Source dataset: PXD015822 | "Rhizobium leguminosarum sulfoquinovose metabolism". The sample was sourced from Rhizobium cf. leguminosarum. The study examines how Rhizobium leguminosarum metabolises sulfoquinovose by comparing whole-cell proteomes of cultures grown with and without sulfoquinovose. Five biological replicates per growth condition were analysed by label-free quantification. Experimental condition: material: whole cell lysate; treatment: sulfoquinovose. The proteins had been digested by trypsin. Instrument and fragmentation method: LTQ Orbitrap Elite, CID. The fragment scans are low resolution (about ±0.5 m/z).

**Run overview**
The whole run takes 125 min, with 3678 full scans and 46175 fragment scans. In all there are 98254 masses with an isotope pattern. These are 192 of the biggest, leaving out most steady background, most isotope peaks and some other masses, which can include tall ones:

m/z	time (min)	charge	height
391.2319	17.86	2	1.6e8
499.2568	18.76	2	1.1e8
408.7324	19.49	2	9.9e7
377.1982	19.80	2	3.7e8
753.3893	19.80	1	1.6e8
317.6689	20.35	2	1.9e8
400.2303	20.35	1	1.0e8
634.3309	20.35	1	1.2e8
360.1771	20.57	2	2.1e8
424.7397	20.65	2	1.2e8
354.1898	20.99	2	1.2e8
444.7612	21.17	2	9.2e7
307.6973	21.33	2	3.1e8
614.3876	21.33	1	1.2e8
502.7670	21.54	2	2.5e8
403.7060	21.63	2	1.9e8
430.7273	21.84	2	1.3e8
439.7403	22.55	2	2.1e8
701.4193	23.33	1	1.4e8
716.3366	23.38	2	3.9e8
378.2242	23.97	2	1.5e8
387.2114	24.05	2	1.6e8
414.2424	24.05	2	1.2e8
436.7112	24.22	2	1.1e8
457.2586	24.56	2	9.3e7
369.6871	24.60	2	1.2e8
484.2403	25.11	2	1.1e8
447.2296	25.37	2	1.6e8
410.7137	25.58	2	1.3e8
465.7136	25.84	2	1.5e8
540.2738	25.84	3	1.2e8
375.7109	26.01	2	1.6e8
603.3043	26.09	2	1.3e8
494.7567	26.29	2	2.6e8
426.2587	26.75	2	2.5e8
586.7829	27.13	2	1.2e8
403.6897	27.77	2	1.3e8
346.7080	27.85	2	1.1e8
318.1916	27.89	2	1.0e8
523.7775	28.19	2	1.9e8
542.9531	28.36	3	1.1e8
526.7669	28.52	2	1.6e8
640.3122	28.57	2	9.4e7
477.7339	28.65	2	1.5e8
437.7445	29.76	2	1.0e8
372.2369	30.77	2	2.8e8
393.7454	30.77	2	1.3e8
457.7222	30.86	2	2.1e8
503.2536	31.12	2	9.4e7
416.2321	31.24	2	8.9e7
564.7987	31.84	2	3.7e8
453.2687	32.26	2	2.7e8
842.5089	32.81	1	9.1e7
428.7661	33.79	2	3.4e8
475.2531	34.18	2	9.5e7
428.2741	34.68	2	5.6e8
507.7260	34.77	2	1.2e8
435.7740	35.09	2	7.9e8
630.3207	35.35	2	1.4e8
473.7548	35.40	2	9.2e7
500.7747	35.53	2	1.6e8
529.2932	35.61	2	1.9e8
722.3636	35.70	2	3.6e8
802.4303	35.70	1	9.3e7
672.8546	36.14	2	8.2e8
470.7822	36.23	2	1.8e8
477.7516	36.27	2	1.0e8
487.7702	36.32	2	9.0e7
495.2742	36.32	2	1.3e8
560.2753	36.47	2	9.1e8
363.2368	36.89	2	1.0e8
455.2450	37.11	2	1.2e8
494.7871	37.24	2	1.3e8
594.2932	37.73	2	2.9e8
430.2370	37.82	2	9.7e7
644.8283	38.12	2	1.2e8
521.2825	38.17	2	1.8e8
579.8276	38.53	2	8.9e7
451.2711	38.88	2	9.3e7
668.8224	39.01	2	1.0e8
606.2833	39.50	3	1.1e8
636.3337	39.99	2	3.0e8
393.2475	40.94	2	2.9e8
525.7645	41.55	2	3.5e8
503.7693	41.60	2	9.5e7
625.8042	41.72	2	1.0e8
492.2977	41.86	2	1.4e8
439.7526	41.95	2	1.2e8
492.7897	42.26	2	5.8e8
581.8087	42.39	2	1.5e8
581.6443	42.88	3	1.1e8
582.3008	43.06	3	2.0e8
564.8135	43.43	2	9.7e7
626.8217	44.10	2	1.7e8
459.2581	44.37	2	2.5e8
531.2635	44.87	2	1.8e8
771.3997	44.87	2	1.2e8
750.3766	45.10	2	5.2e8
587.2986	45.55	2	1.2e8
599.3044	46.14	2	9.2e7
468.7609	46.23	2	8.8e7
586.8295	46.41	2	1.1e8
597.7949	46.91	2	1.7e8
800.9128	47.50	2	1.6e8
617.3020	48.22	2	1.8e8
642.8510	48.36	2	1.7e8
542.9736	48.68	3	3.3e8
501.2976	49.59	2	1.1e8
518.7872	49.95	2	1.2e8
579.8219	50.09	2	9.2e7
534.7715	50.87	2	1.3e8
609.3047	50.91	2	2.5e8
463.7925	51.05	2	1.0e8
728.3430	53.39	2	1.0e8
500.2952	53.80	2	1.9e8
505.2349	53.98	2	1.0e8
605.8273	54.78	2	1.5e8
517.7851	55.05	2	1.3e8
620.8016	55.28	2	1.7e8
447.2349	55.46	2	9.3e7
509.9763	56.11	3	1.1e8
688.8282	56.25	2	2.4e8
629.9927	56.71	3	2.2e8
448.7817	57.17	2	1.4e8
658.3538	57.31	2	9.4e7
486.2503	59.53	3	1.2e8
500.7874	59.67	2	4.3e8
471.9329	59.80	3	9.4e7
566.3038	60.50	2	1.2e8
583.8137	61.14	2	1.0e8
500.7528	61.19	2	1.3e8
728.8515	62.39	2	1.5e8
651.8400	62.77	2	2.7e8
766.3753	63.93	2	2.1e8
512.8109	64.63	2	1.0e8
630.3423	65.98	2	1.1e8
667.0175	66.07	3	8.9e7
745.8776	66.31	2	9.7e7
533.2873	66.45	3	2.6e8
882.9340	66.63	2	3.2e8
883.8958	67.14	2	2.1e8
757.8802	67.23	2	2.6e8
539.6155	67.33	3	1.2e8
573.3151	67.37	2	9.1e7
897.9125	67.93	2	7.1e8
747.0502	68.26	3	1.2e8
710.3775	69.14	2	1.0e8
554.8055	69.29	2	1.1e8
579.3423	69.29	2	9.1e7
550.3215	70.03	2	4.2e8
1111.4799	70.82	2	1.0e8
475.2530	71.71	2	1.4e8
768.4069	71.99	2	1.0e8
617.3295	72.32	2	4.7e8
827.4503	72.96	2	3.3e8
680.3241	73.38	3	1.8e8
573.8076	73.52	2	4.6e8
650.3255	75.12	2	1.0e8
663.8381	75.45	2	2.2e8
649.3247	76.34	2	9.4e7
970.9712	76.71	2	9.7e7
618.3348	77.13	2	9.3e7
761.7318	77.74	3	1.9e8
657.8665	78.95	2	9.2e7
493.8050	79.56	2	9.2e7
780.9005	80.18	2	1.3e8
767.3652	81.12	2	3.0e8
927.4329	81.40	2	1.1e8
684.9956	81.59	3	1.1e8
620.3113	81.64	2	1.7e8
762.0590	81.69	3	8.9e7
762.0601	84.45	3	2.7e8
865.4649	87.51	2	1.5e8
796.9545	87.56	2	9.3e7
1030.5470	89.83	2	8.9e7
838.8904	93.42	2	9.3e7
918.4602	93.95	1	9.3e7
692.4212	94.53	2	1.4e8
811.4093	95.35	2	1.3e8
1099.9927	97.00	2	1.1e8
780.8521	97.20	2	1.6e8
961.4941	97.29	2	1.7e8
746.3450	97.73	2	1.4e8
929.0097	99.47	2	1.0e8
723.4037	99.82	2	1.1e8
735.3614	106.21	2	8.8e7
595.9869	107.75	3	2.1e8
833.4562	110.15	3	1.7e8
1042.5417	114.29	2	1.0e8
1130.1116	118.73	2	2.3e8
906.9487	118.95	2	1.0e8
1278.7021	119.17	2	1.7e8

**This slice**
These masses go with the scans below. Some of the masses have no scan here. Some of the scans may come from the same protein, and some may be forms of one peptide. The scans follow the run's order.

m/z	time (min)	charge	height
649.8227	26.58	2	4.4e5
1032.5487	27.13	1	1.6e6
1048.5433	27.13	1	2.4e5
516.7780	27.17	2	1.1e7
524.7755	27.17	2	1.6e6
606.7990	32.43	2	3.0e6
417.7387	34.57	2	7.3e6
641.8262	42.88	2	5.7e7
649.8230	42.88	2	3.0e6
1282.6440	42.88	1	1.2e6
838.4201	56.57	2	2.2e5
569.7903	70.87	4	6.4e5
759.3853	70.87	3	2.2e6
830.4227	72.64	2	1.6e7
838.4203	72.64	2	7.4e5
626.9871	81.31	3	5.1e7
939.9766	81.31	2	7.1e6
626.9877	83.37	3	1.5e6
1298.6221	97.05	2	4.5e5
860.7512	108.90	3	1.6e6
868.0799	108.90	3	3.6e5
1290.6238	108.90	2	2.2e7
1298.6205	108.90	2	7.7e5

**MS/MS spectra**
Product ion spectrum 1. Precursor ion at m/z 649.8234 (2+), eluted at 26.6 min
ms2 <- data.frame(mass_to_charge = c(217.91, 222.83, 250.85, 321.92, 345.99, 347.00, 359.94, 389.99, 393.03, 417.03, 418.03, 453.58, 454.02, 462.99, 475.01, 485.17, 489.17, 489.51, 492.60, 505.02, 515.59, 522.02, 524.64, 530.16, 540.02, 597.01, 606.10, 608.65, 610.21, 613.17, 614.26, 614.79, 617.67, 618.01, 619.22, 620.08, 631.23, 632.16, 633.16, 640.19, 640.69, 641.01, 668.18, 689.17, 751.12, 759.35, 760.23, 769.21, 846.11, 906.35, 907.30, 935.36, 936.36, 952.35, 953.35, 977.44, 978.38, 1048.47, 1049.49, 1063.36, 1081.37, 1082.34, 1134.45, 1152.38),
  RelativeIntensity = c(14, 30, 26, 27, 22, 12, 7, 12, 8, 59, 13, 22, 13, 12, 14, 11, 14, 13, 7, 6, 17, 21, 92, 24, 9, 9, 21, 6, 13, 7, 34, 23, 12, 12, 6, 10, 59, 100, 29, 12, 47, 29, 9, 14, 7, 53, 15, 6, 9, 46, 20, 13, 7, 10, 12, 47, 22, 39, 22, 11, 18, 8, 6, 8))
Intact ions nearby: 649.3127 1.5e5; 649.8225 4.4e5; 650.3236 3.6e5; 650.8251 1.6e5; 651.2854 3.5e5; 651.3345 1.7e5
Putative peptide: SYAAM(+15.99)QTIAGAAK (prob. 0.99)
Source protein: ABC transporter substrate-binding protein (A4U53_19940, A0A179BUD8, Rhizobium leguminosarum)
Matched peaks: 217.91: y2 | 345.99: y4 | 417.03: y5 | 530.16: y6 | 631.23: y7 | 759.35: y8 | 906.35: y9 | 453.58: y9^2+ | 977.44: y10 | 489.17: y10^2+ | 1048.47: y11 | 524.64: y11^2+ | 606.10: y12^2+ | 250.85: b2 | 321.92: b3 | 393.03: b4 | 540.02: b5 | 668.18: b6 | 769.21: b7 | 953.35: b9 | 1081.37: b11 | 1152.38: b12 | 613.17: y7-H2O | 522.02: b5-H2O | 751.12: b7-H2O | 935.36: b9-H2O | 1063.36: b11-H2O | 1134.45: b12-H2O | 222.83: a2 | 640.69: precursor-H2O^2+ | 418.03: y5 isotope | 760.23: y8 isotope | 907.30: y9 isotope | 978.38: y10 isotope | 1049.49: y11 isotope | 1082.34: b11 isotope

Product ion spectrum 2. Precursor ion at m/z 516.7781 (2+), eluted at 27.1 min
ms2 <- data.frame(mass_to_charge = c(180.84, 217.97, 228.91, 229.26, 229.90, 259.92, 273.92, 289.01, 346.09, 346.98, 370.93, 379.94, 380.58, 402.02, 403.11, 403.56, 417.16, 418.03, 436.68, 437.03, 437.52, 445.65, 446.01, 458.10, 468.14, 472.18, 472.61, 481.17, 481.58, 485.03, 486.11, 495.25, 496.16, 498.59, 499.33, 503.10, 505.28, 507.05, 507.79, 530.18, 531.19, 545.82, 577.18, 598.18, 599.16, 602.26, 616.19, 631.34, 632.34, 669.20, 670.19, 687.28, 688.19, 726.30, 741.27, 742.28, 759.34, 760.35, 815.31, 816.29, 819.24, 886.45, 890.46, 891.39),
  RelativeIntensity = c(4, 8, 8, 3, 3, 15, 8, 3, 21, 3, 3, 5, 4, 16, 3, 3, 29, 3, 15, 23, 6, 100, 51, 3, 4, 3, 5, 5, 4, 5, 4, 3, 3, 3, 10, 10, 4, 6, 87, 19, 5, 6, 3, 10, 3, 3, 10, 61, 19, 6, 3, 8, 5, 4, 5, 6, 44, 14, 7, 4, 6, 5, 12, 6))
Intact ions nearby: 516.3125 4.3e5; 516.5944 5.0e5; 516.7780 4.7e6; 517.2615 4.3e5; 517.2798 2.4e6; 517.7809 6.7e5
Compared with scan 1, the neutral mass is about 266.09 Da lighter. Recurring here: scan 1's y2, y4, y5, y6, y7 and y8. Shifted by that mass: scan 1's b5 to 273.92 (b3 here), b6 to 402.02 (b4 here), b7 to 503.10 (b5 here), b9 to 687.28 (b7 here), b11 to 815.31 (b9 here).
Putative peptide: AAMQTIAGAAK (prob. 0.99)
Source protein: ABC transporter substrate-binding protein (A4U53_19940, A0A179BUD8, Rhizobium leguminosarum)
Matched peaks: 217.97: y2 | 289.01: y3 | 346.09: y4 | 417.16: y5 | 530.18: y6 | 631.34: y7 | 759.34: y8 | 890.46: y9 | 445.65: y9^2+ | 481.17: y10^2+ | 273.92: b3 | 402.02: b4 | 503.10: b5 | 616.19: b6 | 687.28: b7 | 815.31: b9 | 886.45: b10 | 741.27: y8-H2O | 742.28: y8-NH3 | 436.68: y9-H2O^2+ | 485.03: b5-H2O | 598.18: b6-H2O | 669.20: b7-H2O | 726.30: b8-H2O | 507.79: precursor-H2O^2+ | 403.11: b4 isotope | 418.03: y5 isotope | 531.19: y6 isotope | 632.34: y7 isotope | 760.35: y8 isotope | 816.29: b9 isotope | 891.39: y9 isotope

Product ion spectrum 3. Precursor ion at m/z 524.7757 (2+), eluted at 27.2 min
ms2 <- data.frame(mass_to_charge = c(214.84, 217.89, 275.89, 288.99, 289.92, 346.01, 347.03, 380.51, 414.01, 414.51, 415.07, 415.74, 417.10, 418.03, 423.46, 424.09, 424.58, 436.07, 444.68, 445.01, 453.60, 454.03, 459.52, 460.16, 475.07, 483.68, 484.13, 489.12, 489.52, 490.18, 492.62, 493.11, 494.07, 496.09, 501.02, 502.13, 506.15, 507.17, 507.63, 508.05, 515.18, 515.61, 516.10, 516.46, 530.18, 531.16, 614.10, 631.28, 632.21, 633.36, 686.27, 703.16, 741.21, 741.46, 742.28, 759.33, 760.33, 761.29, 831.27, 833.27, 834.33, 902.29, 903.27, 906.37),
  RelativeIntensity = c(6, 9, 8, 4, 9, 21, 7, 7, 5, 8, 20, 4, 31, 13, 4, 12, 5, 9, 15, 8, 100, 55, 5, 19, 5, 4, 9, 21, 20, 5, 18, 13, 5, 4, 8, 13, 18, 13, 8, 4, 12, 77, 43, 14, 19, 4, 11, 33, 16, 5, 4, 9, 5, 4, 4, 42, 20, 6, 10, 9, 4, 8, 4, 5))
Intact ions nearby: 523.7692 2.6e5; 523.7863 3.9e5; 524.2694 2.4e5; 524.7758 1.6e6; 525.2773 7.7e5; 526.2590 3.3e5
Relative to scan 2, the neutral mass is about 16.00 Da heavier. The peaks in common include scan 2's y2, y3, y4, y5, y6, y7 and y8. Moved by the same mass: scan 2's b3 to 289.92, b4 to 418.03, b7 to 703.16, b9 to 831.27, b10 to 902.29.
Putative peptide: AAM(+15.99)QTIAGAAK (prob. 0.99)
Source protein: ABC transporter substrate-binding protein (A4U53_19940, A0A179BUD8, Rhizobium leguminosarum)
Matched peaks: 217.89: y2 | 288.99: y3 | 346.01: y4 | 417.10: y5 | 530.18: y6 | 631.28: y7 | 759.33: y8 | 906.37: y9 | 453.60: y9^2+ | 489.12: y10^2+ | 289.92: b3 | 418.03: b4 | 703.16: b7 | 831.27: b9 | 902.29: b10 | 501.02: b5-H2O | 502.13: b5-NH3 | 686.27: b7-NH3 | 515.61: precursor-H2O^2+ | 531.16: y6 isotope | 903.27: b10 isotope

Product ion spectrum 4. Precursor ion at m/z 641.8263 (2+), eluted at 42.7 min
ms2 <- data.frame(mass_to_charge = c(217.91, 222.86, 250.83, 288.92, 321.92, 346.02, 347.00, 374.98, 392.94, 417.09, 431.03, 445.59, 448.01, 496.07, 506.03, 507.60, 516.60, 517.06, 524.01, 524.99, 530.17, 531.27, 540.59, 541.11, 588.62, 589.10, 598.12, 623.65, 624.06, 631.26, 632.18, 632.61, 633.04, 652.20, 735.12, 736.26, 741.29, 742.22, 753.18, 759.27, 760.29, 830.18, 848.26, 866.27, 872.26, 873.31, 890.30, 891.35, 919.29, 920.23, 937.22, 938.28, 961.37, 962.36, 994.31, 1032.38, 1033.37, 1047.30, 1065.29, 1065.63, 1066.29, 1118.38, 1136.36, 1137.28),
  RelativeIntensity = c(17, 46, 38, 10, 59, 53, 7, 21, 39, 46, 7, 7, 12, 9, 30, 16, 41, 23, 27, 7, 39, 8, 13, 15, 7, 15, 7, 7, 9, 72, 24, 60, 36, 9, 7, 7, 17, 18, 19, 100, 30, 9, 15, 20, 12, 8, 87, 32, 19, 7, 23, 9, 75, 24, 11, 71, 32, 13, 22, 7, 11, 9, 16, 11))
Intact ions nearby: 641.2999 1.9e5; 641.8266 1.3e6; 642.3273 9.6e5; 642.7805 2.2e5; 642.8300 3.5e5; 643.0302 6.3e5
Against scan 1, the neutral mass is about 15.99 Da lighter. Recurring here: that scan's b3, b4, y2, y4, y5, y6, y7 and y8. Moved by the same mass: scan 1's b5 to 524.01, b6 to 652.20, b7 to 753.18, b9 to 937.22, b11 to 1065.29.
Putative peptide: SYAAMQTIAGAAK (prob. 0.99)
Source protein: ABC transporter substrate-binding protein (A4U53_19940, A0A179BUD8, Rhizobium leguminosarum)
Matched peaks: 217.91: y2 | 288.92: y3 | 346.02: y4 | 417.09: y5 | 530.17: y6 | 631.26: y7 | 759.27: y8 | 890.30: y9 | 445.59: y9^2+ | 961.37: y10 | 1032.38: y11 | 516.60: y11^2+ | 598.12: y12^2+ | 250.83: b2 | 321.92: b3 | 392.94: b4 | 524.01: b5 | 652.20: b6 | 753.18: b7 | 866.27: b8 | 937.22: b9 | 994.31: b10 | 1065.29: b11 | 1136.36: b12 | 741.29: y8-H2O | 742.22: y8-NH3 | 872.26: y9-H2O | 374.98: b4-H2O | 506.03: b5-H2O | 735.12: b7-H2O | 736.26: b7-NH3 | 848.26: b8-H2O | 919.29: b9-H2O | 1047.30: b11-H2O | 1118.38: b12-H2O | 222.86: a2 | 496.07: a5 | 624.06: a6 | 632.61: precursor-H2O^2+ | 524.99: b5 isotope | 531.27: y6 isotope | 632.18: y7 isotope | 760.29: y8 isotope | 891.35: y9 isotope | 938.28: b9 isotope | 962.36: y10 isotope | 1033.37: y11 isotope | 1137.28: b12 isotope

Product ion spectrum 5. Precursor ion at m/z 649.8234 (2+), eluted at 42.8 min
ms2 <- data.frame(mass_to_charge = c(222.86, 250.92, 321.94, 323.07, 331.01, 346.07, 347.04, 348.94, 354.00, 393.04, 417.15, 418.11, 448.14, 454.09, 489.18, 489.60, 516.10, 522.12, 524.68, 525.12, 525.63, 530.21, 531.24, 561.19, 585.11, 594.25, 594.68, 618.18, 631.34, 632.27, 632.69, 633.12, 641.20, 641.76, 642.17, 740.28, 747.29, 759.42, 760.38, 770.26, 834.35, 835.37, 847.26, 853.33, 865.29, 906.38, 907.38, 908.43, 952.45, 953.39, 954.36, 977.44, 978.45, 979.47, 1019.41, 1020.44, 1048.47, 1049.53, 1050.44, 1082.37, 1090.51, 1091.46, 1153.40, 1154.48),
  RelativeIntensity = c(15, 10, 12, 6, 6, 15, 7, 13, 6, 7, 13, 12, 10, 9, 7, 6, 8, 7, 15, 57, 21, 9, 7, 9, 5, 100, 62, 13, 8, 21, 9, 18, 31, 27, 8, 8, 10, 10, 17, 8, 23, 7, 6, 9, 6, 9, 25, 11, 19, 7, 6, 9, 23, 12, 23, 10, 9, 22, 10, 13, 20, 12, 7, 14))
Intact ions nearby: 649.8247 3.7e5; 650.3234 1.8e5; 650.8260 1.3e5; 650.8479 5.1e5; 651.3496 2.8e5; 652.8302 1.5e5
The same precursor as scan 1, but 16 min later. The peaks in common include scan 1's y6, y7, y8, y9, y10, y10^2+, y11 and y11^2+.
Putative peptide: SYAAM(+15.99)QTIAGAAK (prob. 0.99)
Source protein: ABC transporter substrate-binding protein (A4U53_19940, A0A179BUD8, Rhizobium leguminosarum)
Matched peaks: 346.07: y4 | 417.15: y5 | 530.21: y6 | 631.34: y7 | 759.42: y8 | 906.38: y9 | 977.44: y10 | 489.18: y10^2+ | 1048.47: y11 | 525.12: y11^2+ | 250.92: b2 | 321.94: b3 | 393.04: b4 | 522.12: b5-H2O | 865.29: b8-NH3 | 641.20: precursor-H2O^2+

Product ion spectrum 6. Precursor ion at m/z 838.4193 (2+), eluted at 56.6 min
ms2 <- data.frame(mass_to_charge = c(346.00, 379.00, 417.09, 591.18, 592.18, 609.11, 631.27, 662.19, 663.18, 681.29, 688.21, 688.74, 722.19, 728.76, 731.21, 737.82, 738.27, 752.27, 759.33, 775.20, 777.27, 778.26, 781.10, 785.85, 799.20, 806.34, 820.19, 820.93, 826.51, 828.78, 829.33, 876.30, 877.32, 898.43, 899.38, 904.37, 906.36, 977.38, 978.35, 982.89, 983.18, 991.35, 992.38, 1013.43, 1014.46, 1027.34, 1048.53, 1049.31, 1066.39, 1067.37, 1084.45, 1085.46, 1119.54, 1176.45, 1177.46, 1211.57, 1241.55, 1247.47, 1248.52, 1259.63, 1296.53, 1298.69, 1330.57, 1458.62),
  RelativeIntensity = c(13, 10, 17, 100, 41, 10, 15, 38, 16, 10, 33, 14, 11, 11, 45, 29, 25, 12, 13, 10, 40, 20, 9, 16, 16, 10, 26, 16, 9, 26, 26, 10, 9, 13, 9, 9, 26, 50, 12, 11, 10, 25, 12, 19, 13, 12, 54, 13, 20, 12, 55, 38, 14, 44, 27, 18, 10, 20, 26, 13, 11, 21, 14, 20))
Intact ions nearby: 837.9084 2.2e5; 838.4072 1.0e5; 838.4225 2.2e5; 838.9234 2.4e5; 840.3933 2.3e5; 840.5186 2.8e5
Relative to scan 1, the neutral mass is about 377.19 Da heavier. The peaks in common include scan 1's y4, y5, y7, y8, y9, y10 and y11. Moved by the same mass: scan 1's b9 to 1330.57 (b12 here), b11 to 1458.62 (b14 here).
Putative peptide: TLYSYAAM(+15.99)QTIAGAAK (prob. 0.99)
Source protein: ABC transporter substrate-binding protein (A4U53_19940, A0A179BUD8, Rhizobium leguminosarum)
Matched peaks: 346.00: y4 | 417.09: y5 | 631.27: y7 | 759.33: y8 | 906.36: y9 | 977.38: y10 | 1048.53: y11 | 1211.57: y12 | 1298.69: y13 | 731.21: y14^2+ | 1259.63: b11 | 1330.57: b12 | 1458.62: b14 | 681.29: b6-H2O | 752.27: b7-H2O | 1027.34: b9-H2O | 1241.55: b11-H2O | 829.33: precursor-H2O^2+ | 978.35: y10 isotope

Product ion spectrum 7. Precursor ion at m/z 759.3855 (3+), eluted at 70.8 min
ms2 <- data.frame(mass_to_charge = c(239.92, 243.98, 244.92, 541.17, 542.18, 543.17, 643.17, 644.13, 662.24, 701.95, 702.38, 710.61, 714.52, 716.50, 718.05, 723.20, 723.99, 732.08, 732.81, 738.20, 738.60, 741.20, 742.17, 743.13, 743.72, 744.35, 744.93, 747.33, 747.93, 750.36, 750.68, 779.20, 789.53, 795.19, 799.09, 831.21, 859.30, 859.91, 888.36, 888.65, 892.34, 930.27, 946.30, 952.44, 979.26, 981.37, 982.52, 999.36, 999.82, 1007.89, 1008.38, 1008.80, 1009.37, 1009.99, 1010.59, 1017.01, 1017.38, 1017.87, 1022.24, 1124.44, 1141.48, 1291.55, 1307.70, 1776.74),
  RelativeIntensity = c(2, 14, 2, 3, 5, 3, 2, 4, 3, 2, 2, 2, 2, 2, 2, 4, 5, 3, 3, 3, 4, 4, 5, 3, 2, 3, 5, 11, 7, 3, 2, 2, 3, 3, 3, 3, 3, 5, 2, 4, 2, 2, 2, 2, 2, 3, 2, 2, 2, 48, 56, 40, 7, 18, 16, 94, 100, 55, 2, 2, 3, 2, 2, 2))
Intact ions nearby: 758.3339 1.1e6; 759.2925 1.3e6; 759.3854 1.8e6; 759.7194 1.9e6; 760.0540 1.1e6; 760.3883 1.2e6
Putative peptide: EKGPFPTVLGDISFDEKGDPK (prob. 0.90)
Source protein: ABC transporter substrate-binding protein (A4U53_19940, A0A179BUD8, Rhizobium leguminosarum)
Matched peaks: 243.98: y2 | 1307.70: y12 | 1141.48: b11 | 744.93: b14^2+ | 1017.38: b19^2+ | 701.95: y13-H2O^2+ | 542.18: b5-NH3 | 1007.89: b19-H2O^2+

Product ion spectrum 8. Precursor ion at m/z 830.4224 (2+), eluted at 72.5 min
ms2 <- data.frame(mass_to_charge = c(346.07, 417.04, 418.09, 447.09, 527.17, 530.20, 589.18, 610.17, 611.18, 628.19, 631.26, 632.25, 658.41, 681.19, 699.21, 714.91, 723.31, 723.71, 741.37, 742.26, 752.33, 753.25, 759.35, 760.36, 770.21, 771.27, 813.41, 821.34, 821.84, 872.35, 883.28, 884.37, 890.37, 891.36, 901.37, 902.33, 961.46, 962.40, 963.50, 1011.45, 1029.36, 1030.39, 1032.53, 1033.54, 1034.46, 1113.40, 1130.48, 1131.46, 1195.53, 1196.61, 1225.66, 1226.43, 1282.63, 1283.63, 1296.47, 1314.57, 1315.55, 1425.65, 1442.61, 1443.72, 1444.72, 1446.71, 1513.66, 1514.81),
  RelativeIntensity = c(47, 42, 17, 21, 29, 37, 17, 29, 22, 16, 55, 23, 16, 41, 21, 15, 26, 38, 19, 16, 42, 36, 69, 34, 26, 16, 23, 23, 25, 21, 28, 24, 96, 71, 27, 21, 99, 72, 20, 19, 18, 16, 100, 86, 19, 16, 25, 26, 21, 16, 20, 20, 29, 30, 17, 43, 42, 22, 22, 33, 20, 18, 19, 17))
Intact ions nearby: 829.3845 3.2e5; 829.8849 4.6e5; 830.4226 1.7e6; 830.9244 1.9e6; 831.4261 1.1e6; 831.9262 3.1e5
Relative to scan 6, the neutral mass is about 15.99 Da lighter. Recurring here: scan 6's y4, y5, y7 and y8. Moved by the same mass: scan 6's b12 to 1314.57, b14 to 1442.61, y9 to 890.37, y10 to 961.46, y11 to 1032.53.
Putative peptide: TLYSYAAMQTIAGAAK (prob. 0.99)
Source protein: ABC transporter substrate-binding protein (A4U53_19940, A0A179BUD8, Rhizobium leguminosarum)
Matched peaks: 346.07: y4 | 417.04: y5 | 530.20: y6 | 631.26: y7 | 759.35: y8 | 890.37: y9 | 961.46: y10 | 1032.53: y11 | 1195.53: y12 | 1282.63: y13 | 723.71: y14^2+ | 628.19: b5 | 699.21: b6 | 770.21: b7 | 901.37: b8 | 1029.36: b9 | 1130.48: b10 | 1314.57: b12 | 1442.61: b14 | 1513.66: b15 | 741.37: y8-H2O | 872.35: y9-H2O | 447.09: b4-H2O | 610.17: b5-H2O | 681.19: b6-H2O | 752.33: b7-H2O | 883.28: b8-H2O | 1011.45: b9-H2O | 1113.40: b10-NH3 | 1296.47: b12-H2O | 1425.65: b14-NH3 | 821.34: precursor-H2O^2+ | 632.25: y7 isotope | 760.36: y8 isotope | 771.27: b7 isotope | 962.40: y10 isotope | 1196.61: y12 isotope | 1315.55: b12 isotope | 1514.81: b15 isotope

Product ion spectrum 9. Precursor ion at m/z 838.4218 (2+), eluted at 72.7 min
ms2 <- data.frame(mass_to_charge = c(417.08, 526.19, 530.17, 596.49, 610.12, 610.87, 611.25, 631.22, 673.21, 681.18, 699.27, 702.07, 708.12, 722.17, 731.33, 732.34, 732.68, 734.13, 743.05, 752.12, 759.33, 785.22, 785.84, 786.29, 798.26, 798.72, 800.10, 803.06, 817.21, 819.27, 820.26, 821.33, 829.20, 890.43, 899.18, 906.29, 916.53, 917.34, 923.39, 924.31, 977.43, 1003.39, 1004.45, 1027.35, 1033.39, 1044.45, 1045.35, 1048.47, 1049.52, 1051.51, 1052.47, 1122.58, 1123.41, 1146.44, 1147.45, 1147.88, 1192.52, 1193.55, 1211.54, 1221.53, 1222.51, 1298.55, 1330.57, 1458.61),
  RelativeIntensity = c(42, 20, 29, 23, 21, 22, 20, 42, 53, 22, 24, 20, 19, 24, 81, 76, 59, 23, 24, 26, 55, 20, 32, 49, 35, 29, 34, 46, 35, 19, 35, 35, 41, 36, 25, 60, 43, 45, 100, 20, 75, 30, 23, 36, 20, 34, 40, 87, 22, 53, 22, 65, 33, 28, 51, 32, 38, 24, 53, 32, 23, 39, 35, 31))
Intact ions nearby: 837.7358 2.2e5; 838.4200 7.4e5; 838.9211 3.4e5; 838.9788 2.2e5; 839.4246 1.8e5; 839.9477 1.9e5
Same precursor as scan 6, but 16 min later. Recurring here: that scan's y7, y8, y9, y10, y11, y12, y13 and y14^2+.
Putative peptide: TLYSYAAM(+15.99)QTIAGAAK (prob. 0.99)
Source protein: ABC transporter substrate-binding protein (A4U53_19940, A0A179BUD8, Rhizobium leguminosarum)
Matched peaks: 417.08: y5 | 530.17: y6 | 631.22: y7 | 759.33: y8 | 906.29: y9 | 977.43: y10 | 1048.47: y11 | 1211.54: y12 | 1298.55: y13 | 731.33: y14^2+ | 699.27: b6 | 917.34: b8 | 1045.35: b9 | 1146.44: b10 | 1330.57: b12 | 1458.61: b14 | 610.12: b5-H2O | 681.18: b6-H2O | 752.12: b7-H2O | 1027.35: b9-H2O | 829.20: precursor-H2O^2+ | 1049.52: y11 isotope

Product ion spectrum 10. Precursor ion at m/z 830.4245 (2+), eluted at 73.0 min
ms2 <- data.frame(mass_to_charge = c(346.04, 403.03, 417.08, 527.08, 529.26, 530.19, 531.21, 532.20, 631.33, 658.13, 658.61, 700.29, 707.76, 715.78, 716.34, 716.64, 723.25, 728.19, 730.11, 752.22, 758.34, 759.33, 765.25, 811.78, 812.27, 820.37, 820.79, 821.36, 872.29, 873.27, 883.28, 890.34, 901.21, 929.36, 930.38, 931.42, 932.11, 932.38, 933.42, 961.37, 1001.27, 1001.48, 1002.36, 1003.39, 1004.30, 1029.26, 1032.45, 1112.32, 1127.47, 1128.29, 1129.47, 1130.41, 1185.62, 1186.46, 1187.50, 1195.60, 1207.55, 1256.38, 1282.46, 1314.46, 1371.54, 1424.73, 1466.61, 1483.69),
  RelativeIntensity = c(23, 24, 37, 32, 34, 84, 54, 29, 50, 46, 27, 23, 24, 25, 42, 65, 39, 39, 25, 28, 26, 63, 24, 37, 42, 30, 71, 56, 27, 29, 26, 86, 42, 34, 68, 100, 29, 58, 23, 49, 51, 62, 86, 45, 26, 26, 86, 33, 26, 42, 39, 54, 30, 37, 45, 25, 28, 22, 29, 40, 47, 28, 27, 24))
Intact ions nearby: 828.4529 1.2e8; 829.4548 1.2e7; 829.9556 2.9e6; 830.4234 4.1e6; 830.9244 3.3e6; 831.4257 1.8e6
Same precursor as scan 8 and at about the same time. Recurring here: that scan's y7, y8, y9, y10, y11, y12, y13 and y14^2+.
Putative peptide: TLYSYAAMQTIAGAAK (prob. 0.99)
Source protein: ABC transporter substrate-binding protein (A4U53_19940, A0A179BUD8, Rhizobium leguminosarum)
Matched peaks: 346.04: y4 | 417.08: y5 | 530.19: y6 | 631.33: y7 | 759.33: y8 | 890.34: y9 | 961.37: y10 | 1032.45: y11 | 1195.60: y12 | 1282.46: y13 | 723.25: y14^2+ | 901.21: b8 | 1029.26: b9 | 1130.41: b10 | 1314.46: b12 | 1371.54: b13 | 872.29: y9-H2O | 752.22: b7-H2O | 883.28: b8-H2O | 873.27: a8 or y9-NH3 | 821.36: precursor-H2O^2+

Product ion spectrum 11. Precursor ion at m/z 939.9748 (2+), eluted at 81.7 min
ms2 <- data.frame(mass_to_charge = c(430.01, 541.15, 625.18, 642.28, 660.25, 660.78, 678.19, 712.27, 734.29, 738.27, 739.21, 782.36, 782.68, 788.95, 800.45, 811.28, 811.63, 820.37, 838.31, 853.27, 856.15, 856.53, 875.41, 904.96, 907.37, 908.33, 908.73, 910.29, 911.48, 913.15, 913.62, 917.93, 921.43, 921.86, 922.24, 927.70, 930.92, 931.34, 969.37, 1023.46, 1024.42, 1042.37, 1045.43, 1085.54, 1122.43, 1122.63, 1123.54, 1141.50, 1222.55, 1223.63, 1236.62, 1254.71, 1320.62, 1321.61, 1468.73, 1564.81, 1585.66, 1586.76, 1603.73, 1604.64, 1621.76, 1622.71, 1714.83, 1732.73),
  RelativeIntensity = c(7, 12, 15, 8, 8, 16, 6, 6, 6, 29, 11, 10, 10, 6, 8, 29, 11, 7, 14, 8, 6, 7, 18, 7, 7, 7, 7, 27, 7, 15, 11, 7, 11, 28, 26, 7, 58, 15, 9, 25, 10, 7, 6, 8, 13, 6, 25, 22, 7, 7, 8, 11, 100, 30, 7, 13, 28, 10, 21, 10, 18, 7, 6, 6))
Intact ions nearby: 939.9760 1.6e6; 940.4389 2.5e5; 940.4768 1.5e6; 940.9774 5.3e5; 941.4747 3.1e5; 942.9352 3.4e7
Putative peptide: EKGPFPTVLGDISFDEK (prob. 0.99)
Source protein: ABC transporter substrate-binding protein (A4U53_19940, A0A179BUD8, Rhizobium leguminosarum)
Matched peaks: 625.18: y5 | 738.27: y6 | 853.27: y7 | 910.29: y8 | 1023.46: y9 | 1122.43: y10 | 1320.62: y12 | 660.78: y12^2+ | 734.29: y13^2+ | 1564.81: y14 | 782.68: y14^2+ | 1621.76: y15 | 811.28: y15^2+ | 875.41: y16^2+ | 856.53: b8 | 969.37: b9 | 1141.50: b11 | 1254.71: b12 | 1603.73: b15 | 1732.73: b16 | 541.15: b5-H2O | 838.31: b8-H2O | 1123.54: b11-H2O | 1236.62: b12-H2O | 1585.66: b15-H2O | 1714.83: b16-H2O | 930.92: precursor-H2O^2+ | 739.21: y6 isotope | 911.48: y8 isotope | 1024.42: y9 isotope | 1321.61: y12 isotope | 1586.76: b15-H2O isotope | 1604.64: b15 isotope | 1622.71: y15 isotope

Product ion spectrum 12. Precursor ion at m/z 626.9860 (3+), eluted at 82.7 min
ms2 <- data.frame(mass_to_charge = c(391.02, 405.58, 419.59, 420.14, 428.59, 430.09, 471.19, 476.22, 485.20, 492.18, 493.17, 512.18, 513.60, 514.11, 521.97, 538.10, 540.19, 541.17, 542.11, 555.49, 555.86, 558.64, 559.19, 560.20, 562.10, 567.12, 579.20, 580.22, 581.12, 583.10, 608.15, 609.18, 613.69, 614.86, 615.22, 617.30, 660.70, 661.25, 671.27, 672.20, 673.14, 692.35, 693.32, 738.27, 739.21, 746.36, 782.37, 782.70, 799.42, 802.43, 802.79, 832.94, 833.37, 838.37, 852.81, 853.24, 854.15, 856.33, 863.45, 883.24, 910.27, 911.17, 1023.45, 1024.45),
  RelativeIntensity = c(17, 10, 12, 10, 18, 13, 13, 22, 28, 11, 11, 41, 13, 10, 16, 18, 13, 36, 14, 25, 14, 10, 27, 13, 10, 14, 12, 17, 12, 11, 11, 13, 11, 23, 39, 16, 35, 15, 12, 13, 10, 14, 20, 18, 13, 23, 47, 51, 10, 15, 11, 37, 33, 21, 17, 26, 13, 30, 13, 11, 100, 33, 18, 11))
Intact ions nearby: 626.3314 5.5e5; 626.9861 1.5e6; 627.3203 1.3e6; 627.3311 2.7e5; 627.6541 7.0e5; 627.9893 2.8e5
Same neutral mass as scan 11, in a different charge state. The peaks in common include scan 11's b8, y6, y7, y8, y9, y12^2+ and y14^2+.
Putative peptide: EKGPFPTVLGDISFDEK (prob. 0.99)
Source protein: ABC transporter substrate-binding protein (A4U53_19940, A0A179BUD8, Rhizobium leguminosarum)
Matched peaks: 391.02: y3 | 538.10: y4 | 738.27: y6 | 853.24: y7 | 910.27: y8 | 1023.45: y9 | 512.18: y9^2+ | 660.70: y12^2+ | 782.70: y14^2+ | 559.19: b5 | 856.33: b8 | 428.59: b8^2+ | 485.20: b9^2+ | 513.60: b10^2+ | 671.27: b13^2+ | 608.15: y5-NH3 | 541.17: b5-H2O | 838.37: b8-H2O | 802.43: b15^2+ or y15-H2O^2+ | 560.20: b5 isotope | 854.15: y7 isotope | 911.17: y8 isotope | 1024.45: y9 isotope

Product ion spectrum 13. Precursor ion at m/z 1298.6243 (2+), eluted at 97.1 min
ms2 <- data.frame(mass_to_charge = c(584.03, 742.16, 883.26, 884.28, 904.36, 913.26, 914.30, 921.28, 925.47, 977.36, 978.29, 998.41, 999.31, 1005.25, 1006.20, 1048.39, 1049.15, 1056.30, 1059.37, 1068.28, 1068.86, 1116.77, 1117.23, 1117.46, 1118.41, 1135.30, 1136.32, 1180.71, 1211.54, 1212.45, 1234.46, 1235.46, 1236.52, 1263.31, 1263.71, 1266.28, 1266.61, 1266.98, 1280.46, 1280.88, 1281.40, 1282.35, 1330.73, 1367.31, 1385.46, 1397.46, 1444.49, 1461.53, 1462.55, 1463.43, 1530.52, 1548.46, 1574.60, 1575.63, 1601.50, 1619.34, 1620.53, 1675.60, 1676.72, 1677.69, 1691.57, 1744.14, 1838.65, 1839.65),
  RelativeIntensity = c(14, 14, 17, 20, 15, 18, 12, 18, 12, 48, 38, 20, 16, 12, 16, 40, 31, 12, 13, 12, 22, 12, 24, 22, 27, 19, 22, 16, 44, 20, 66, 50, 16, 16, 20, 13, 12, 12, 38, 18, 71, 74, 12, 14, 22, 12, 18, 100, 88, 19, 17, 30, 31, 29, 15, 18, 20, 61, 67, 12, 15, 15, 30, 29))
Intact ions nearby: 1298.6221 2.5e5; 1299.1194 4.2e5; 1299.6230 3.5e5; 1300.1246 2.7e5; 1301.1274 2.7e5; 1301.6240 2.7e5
Against scan 9, this peptide measures about 920.40 Da heavier. Recurring here: scan 9's y10, y11 and y12.
Putative peptide: AAGFNPEAYTLYSYAAM(+15.99)QTIAGAAK (prob. 0.90)
Source protein: ABC transporter substrate-binding protein (A4U53_19940, A0A179BUD8, Rhizobium leguminosarum)
Matched peaks: 977.36: y10 | 1048.39: y11 | 1211.54: y12 | 1461.53: y14 | 1574.60: y15 | 1675.60: y16 | 1838.65: y17 | 1068.28: y20^2+ | 921.28: b9 | 1135.30: b11 | 1385.46: b13 | 1548.46: b14 | 742.16: y8-NH3 | 1444.49: y14-NH3 | 904.36: b9-NH3 | 1005.25: b10-NH3 | 1117.46: b11-H2O | 1118.41: b11-NH3 | 1280.46: b12-H2O | 1530.52: b14-H2O | 1601.50: b15-H2O | 978.29: y10 isotope | 1212.45: y12 isotope | 1462.55: y14 isotope | 1575.63: y15 isotope | 1676.72: y16 isotope | 1839.65: y17 isotope

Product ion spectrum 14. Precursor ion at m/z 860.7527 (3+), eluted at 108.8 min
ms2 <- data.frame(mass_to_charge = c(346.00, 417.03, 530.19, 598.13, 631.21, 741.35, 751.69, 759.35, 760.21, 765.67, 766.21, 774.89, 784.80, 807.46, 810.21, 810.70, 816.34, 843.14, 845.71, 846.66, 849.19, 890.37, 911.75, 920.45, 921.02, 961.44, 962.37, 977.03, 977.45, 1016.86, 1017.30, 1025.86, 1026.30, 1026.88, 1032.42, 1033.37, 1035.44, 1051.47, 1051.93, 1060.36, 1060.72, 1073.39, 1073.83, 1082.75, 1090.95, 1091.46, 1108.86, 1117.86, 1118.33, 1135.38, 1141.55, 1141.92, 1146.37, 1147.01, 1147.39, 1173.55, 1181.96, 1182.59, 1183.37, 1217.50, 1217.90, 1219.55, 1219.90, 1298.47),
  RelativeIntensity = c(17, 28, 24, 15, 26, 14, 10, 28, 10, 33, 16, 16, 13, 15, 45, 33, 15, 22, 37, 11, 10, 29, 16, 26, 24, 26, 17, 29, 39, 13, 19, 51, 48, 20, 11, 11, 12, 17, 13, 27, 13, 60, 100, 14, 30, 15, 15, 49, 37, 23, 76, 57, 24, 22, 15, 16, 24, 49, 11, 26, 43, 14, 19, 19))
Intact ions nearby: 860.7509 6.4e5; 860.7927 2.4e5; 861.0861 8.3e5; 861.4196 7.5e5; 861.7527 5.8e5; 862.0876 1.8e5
Relative to scan 13, this peptide measures about 16.00 Da lighter. Shared peaks include scan 13's b11. Shifted by that mass, divided by the ion's charge: scan 13's y10 to 961.44, y11 to 1032.42, y20^2+ to 1060.36.
Putative peptide: AAGFNPEAYTLYSYAAMQTIAGAAK (prob. 0.99)
Source protein: ABC transporter substrate-binding protein (A4U53_19940, A0A179BUD8, Rhizobium leguminosarum)
Matched peaks: 346.00: y4 | 417.03: y5 | 631.21: y7 | 759.35: y8 | 890.37: y9 | 961.44: y10 | 1032.42: y11 | 598.13: y12^2+ | 1060.36: y20^2+ | 1219.55: y23^2+ | 1135.38: b11 | 1298.47: b12 | 774.89: b14^2+ | 810.21: b15^2+ | 845.71: b16^2+ | 1025.86: b19^2+ | 1082.75: b20^2+ | 1118.33: b21^2+ | 1146.37: b22^2+ | 1217.90: b24^2+ | 741.35: y8-H2O | 765.67: b14-H2O^2+ | 1016.86: b19-H2O^2+ | 1073.39: b20-H2O^2+ | 530.19: y6 or a6 | 911.75: y17^2+ or b17^2+ | 1181.96: b23^2+ or y22-H2O^2+ | 760.21: y8 isotope | 962.37: y10 isotope

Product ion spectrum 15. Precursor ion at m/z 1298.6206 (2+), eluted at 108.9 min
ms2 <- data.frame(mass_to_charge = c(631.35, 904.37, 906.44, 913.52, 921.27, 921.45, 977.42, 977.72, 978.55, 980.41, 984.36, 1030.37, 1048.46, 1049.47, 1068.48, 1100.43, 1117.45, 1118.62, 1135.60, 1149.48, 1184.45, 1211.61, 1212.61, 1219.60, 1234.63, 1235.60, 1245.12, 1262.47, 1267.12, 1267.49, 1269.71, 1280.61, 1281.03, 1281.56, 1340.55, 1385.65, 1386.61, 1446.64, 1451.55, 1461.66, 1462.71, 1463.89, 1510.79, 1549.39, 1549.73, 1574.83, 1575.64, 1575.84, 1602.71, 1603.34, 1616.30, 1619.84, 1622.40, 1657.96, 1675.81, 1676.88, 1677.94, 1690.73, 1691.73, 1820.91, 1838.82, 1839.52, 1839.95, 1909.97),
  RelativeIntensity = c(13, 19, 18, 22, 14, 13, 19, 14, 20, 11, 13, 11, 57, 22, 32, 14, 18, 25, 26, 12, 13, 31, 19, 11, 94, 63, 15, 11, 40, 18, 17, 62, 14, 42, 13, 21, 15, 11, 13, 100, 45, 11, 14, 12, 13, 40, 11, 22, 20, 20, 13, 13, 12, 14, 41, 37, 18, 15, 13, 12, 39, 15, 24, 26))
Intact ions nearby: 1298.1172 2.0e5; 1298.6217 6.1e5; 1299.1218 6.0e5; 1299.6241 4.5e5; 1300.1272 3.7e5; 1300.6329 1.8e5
The same precursor as scan 13, but 12 min later. The peaks in common include scan 13's y10, y11, y12, y14, y15, y16, y17 and y20^2+.
Putative peptide: AAGFNPEAYTLYSYAAM(+15.99)QTIAGAAK (prob. 0.90)
Source protein: ABC transporter substrate-binding protein (A4U53_19940, A0A179BUD8, Rhizobium leguminosarum)
Matched peaks: 631.35: y7 | 906.44: y9 | 977.42: y10 | 1048.46: y11 | 1211.61: y12 | 1461.66: y14 | 1574.83: y15 | 1675.81: y16 | 1838.82: y17 | 1909.97: y18 | 1068.48: y20^2+ | 921.27: b9 | 1135.60: b11 | 1385.65: b13 | 1619.84: b15 | 1690.73: b16 | 1820.91: y17-H2O | 904.37: b9-NH3 | 1117.45: b11-H2O | 1118.62: b11-NH3 | 1280.61: b12-H2O | 1602.71: b15-NH3 | 1049.47: y11 isotope | 1212.61: y12 isotope | 1386.61: b13 isotope | 1462.71: y14 isotope | 1575.64: y15 isotope | 1676.88: y16 isotope | 1691.73: b16 isotope

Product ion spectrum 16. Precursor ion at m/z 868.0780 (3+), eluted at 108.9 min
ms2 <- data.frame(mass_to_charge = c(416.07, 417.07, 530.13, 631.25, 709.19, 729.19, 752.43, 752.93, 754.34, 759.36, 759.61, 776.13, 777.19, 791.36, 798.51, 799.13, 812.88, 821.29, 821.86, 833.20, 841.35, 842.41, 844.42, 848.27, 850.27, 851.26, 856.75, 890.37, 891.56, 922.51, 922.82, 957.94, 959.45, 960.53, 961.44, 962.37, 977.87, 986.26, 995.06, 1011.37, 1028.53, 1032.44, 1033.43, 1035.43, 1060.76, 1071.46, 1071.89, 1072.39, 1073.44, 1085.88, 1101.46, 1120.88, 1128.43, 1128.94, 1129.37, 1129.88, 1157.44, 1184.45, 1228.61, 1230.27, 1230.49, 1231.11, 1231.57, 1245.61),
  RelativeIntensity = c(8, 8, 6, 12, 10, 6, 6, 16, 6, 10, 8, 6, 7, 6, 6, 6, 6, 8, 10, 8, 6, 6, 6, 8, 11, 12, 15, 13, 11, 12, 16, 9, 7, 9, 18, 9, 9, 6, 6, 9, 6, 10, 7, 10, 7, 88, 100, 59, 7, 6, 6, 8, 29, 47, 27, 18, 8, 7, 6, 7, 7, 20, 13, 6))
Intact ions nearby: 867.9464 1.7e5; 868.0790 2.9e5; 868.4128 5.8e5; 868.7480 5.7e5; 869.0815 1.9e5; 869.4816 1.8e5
Putative peptide: no confident match

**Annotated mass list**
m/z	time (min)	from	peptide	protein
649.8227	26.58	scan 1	SYAAM(+15.99)QTIAGAAK	ABC transporter substrate-binding protein (A0A179BUD8)
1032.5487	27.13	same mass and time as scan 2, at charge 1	AAMQTIAGAAK	ABC transporter substrate-binding protein (A0A179BUD8)
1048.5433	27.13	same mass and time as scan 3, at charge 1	AAM(+15.99)QTIAGAAK	ABC transporter substrate-binding protein (A0A179BUD8)
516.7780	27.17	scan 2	AAMQTIAGAAK	ABC transporter substrate-binding protein (A0A179BUD8)
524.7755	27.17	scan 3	AAM(+15.99)QTIAGAAK	ABC transporter substrate-binding protein (A0A179BUD8)
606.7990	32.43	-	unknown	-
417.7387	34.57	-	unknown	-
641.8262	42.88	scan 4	SYAAMQTIAGAAK	ABC transporter substrate-binding protein (A0A179BUD8)
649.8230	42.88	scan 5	SYAAM(+15.99)QTIAGAAK	ABC transporter substrate-binding protein (A0A179BUD8)
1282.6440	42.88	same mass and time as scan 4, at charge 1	SYAAMQTIAGAAK	ABC transporter substrate-binding protein (A0A179BUD8)
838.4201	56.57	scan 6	TLYSYAAM(+15.99)QTIAGAAK	ABC transporter substrate-binding protein (A0A179BUD8)
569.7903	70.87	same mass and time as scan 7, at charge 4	EKGPFPTVLGDISFDEKGDPK	ABC transporter substrate-binding protein (A0A179BUD8)
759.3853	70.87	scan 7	EKGPFPTVLGDISFDEKGDPK	ABC transporter substrate-binding protein (A0A179BUD8)
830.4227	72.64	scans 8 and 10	TLYSYAAMQTIAGAAK	ABC transporter substrate-binding protein (A0A179BUD8)
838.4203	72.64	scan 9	TLYSYAAM(+15.99)QTIAGAAK	ABC transporter substrate-binding protein (A0A179BUD8)
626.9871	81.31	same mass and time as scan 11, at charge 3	EKGPFPTVLGDISFDEK	ABC transporter substrate-binding protein (A0A179BUD8)
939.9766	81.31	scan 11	EKGPFPTVLGDISFDEK	ABC transporter substrate-binding protein (A0A179BUD8)
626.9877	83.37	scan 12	EKGPFPTVLGDISFDEK	ABC transporter substrate-binding protein (A0A179BUD8)
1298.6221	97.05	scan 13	AAGFNPEAYTLYSYAAM(+15.99)QTIAGAAK	ABC transporter substrate-binding protein (A0A179BUD8)
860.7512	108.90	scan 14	AAGFNPEAYTLYSYAAMQTIAGAAK	ABC transporter substrate-binding protein (A0A179BUD8)
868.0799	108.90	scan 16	unknown	-
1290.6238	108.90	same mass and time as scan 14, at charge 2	AAGFNPEAYTLYSYAAMQTIAGAAK	ABC transporter substrate-binding protein (A0A179BUD8)
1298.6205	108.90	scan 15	AAGFNPEAYTLYSYAAM(+15.99)QTIAGAAK	ABC transporter substrate-binding protein (A0A179BUD8)

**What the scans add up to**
- Scans 1, 2, 3, 4, 5, 6, 7, 8, 9, 10, 11, 12, 13, 14 and 15: 6 peptides of ABC transporter substrate-binding protein (A4U53_19940, A0A179BUD8, Rhizobium leguminosarum). These scans cover residues 289-313 and 329-349 of its 373 residues.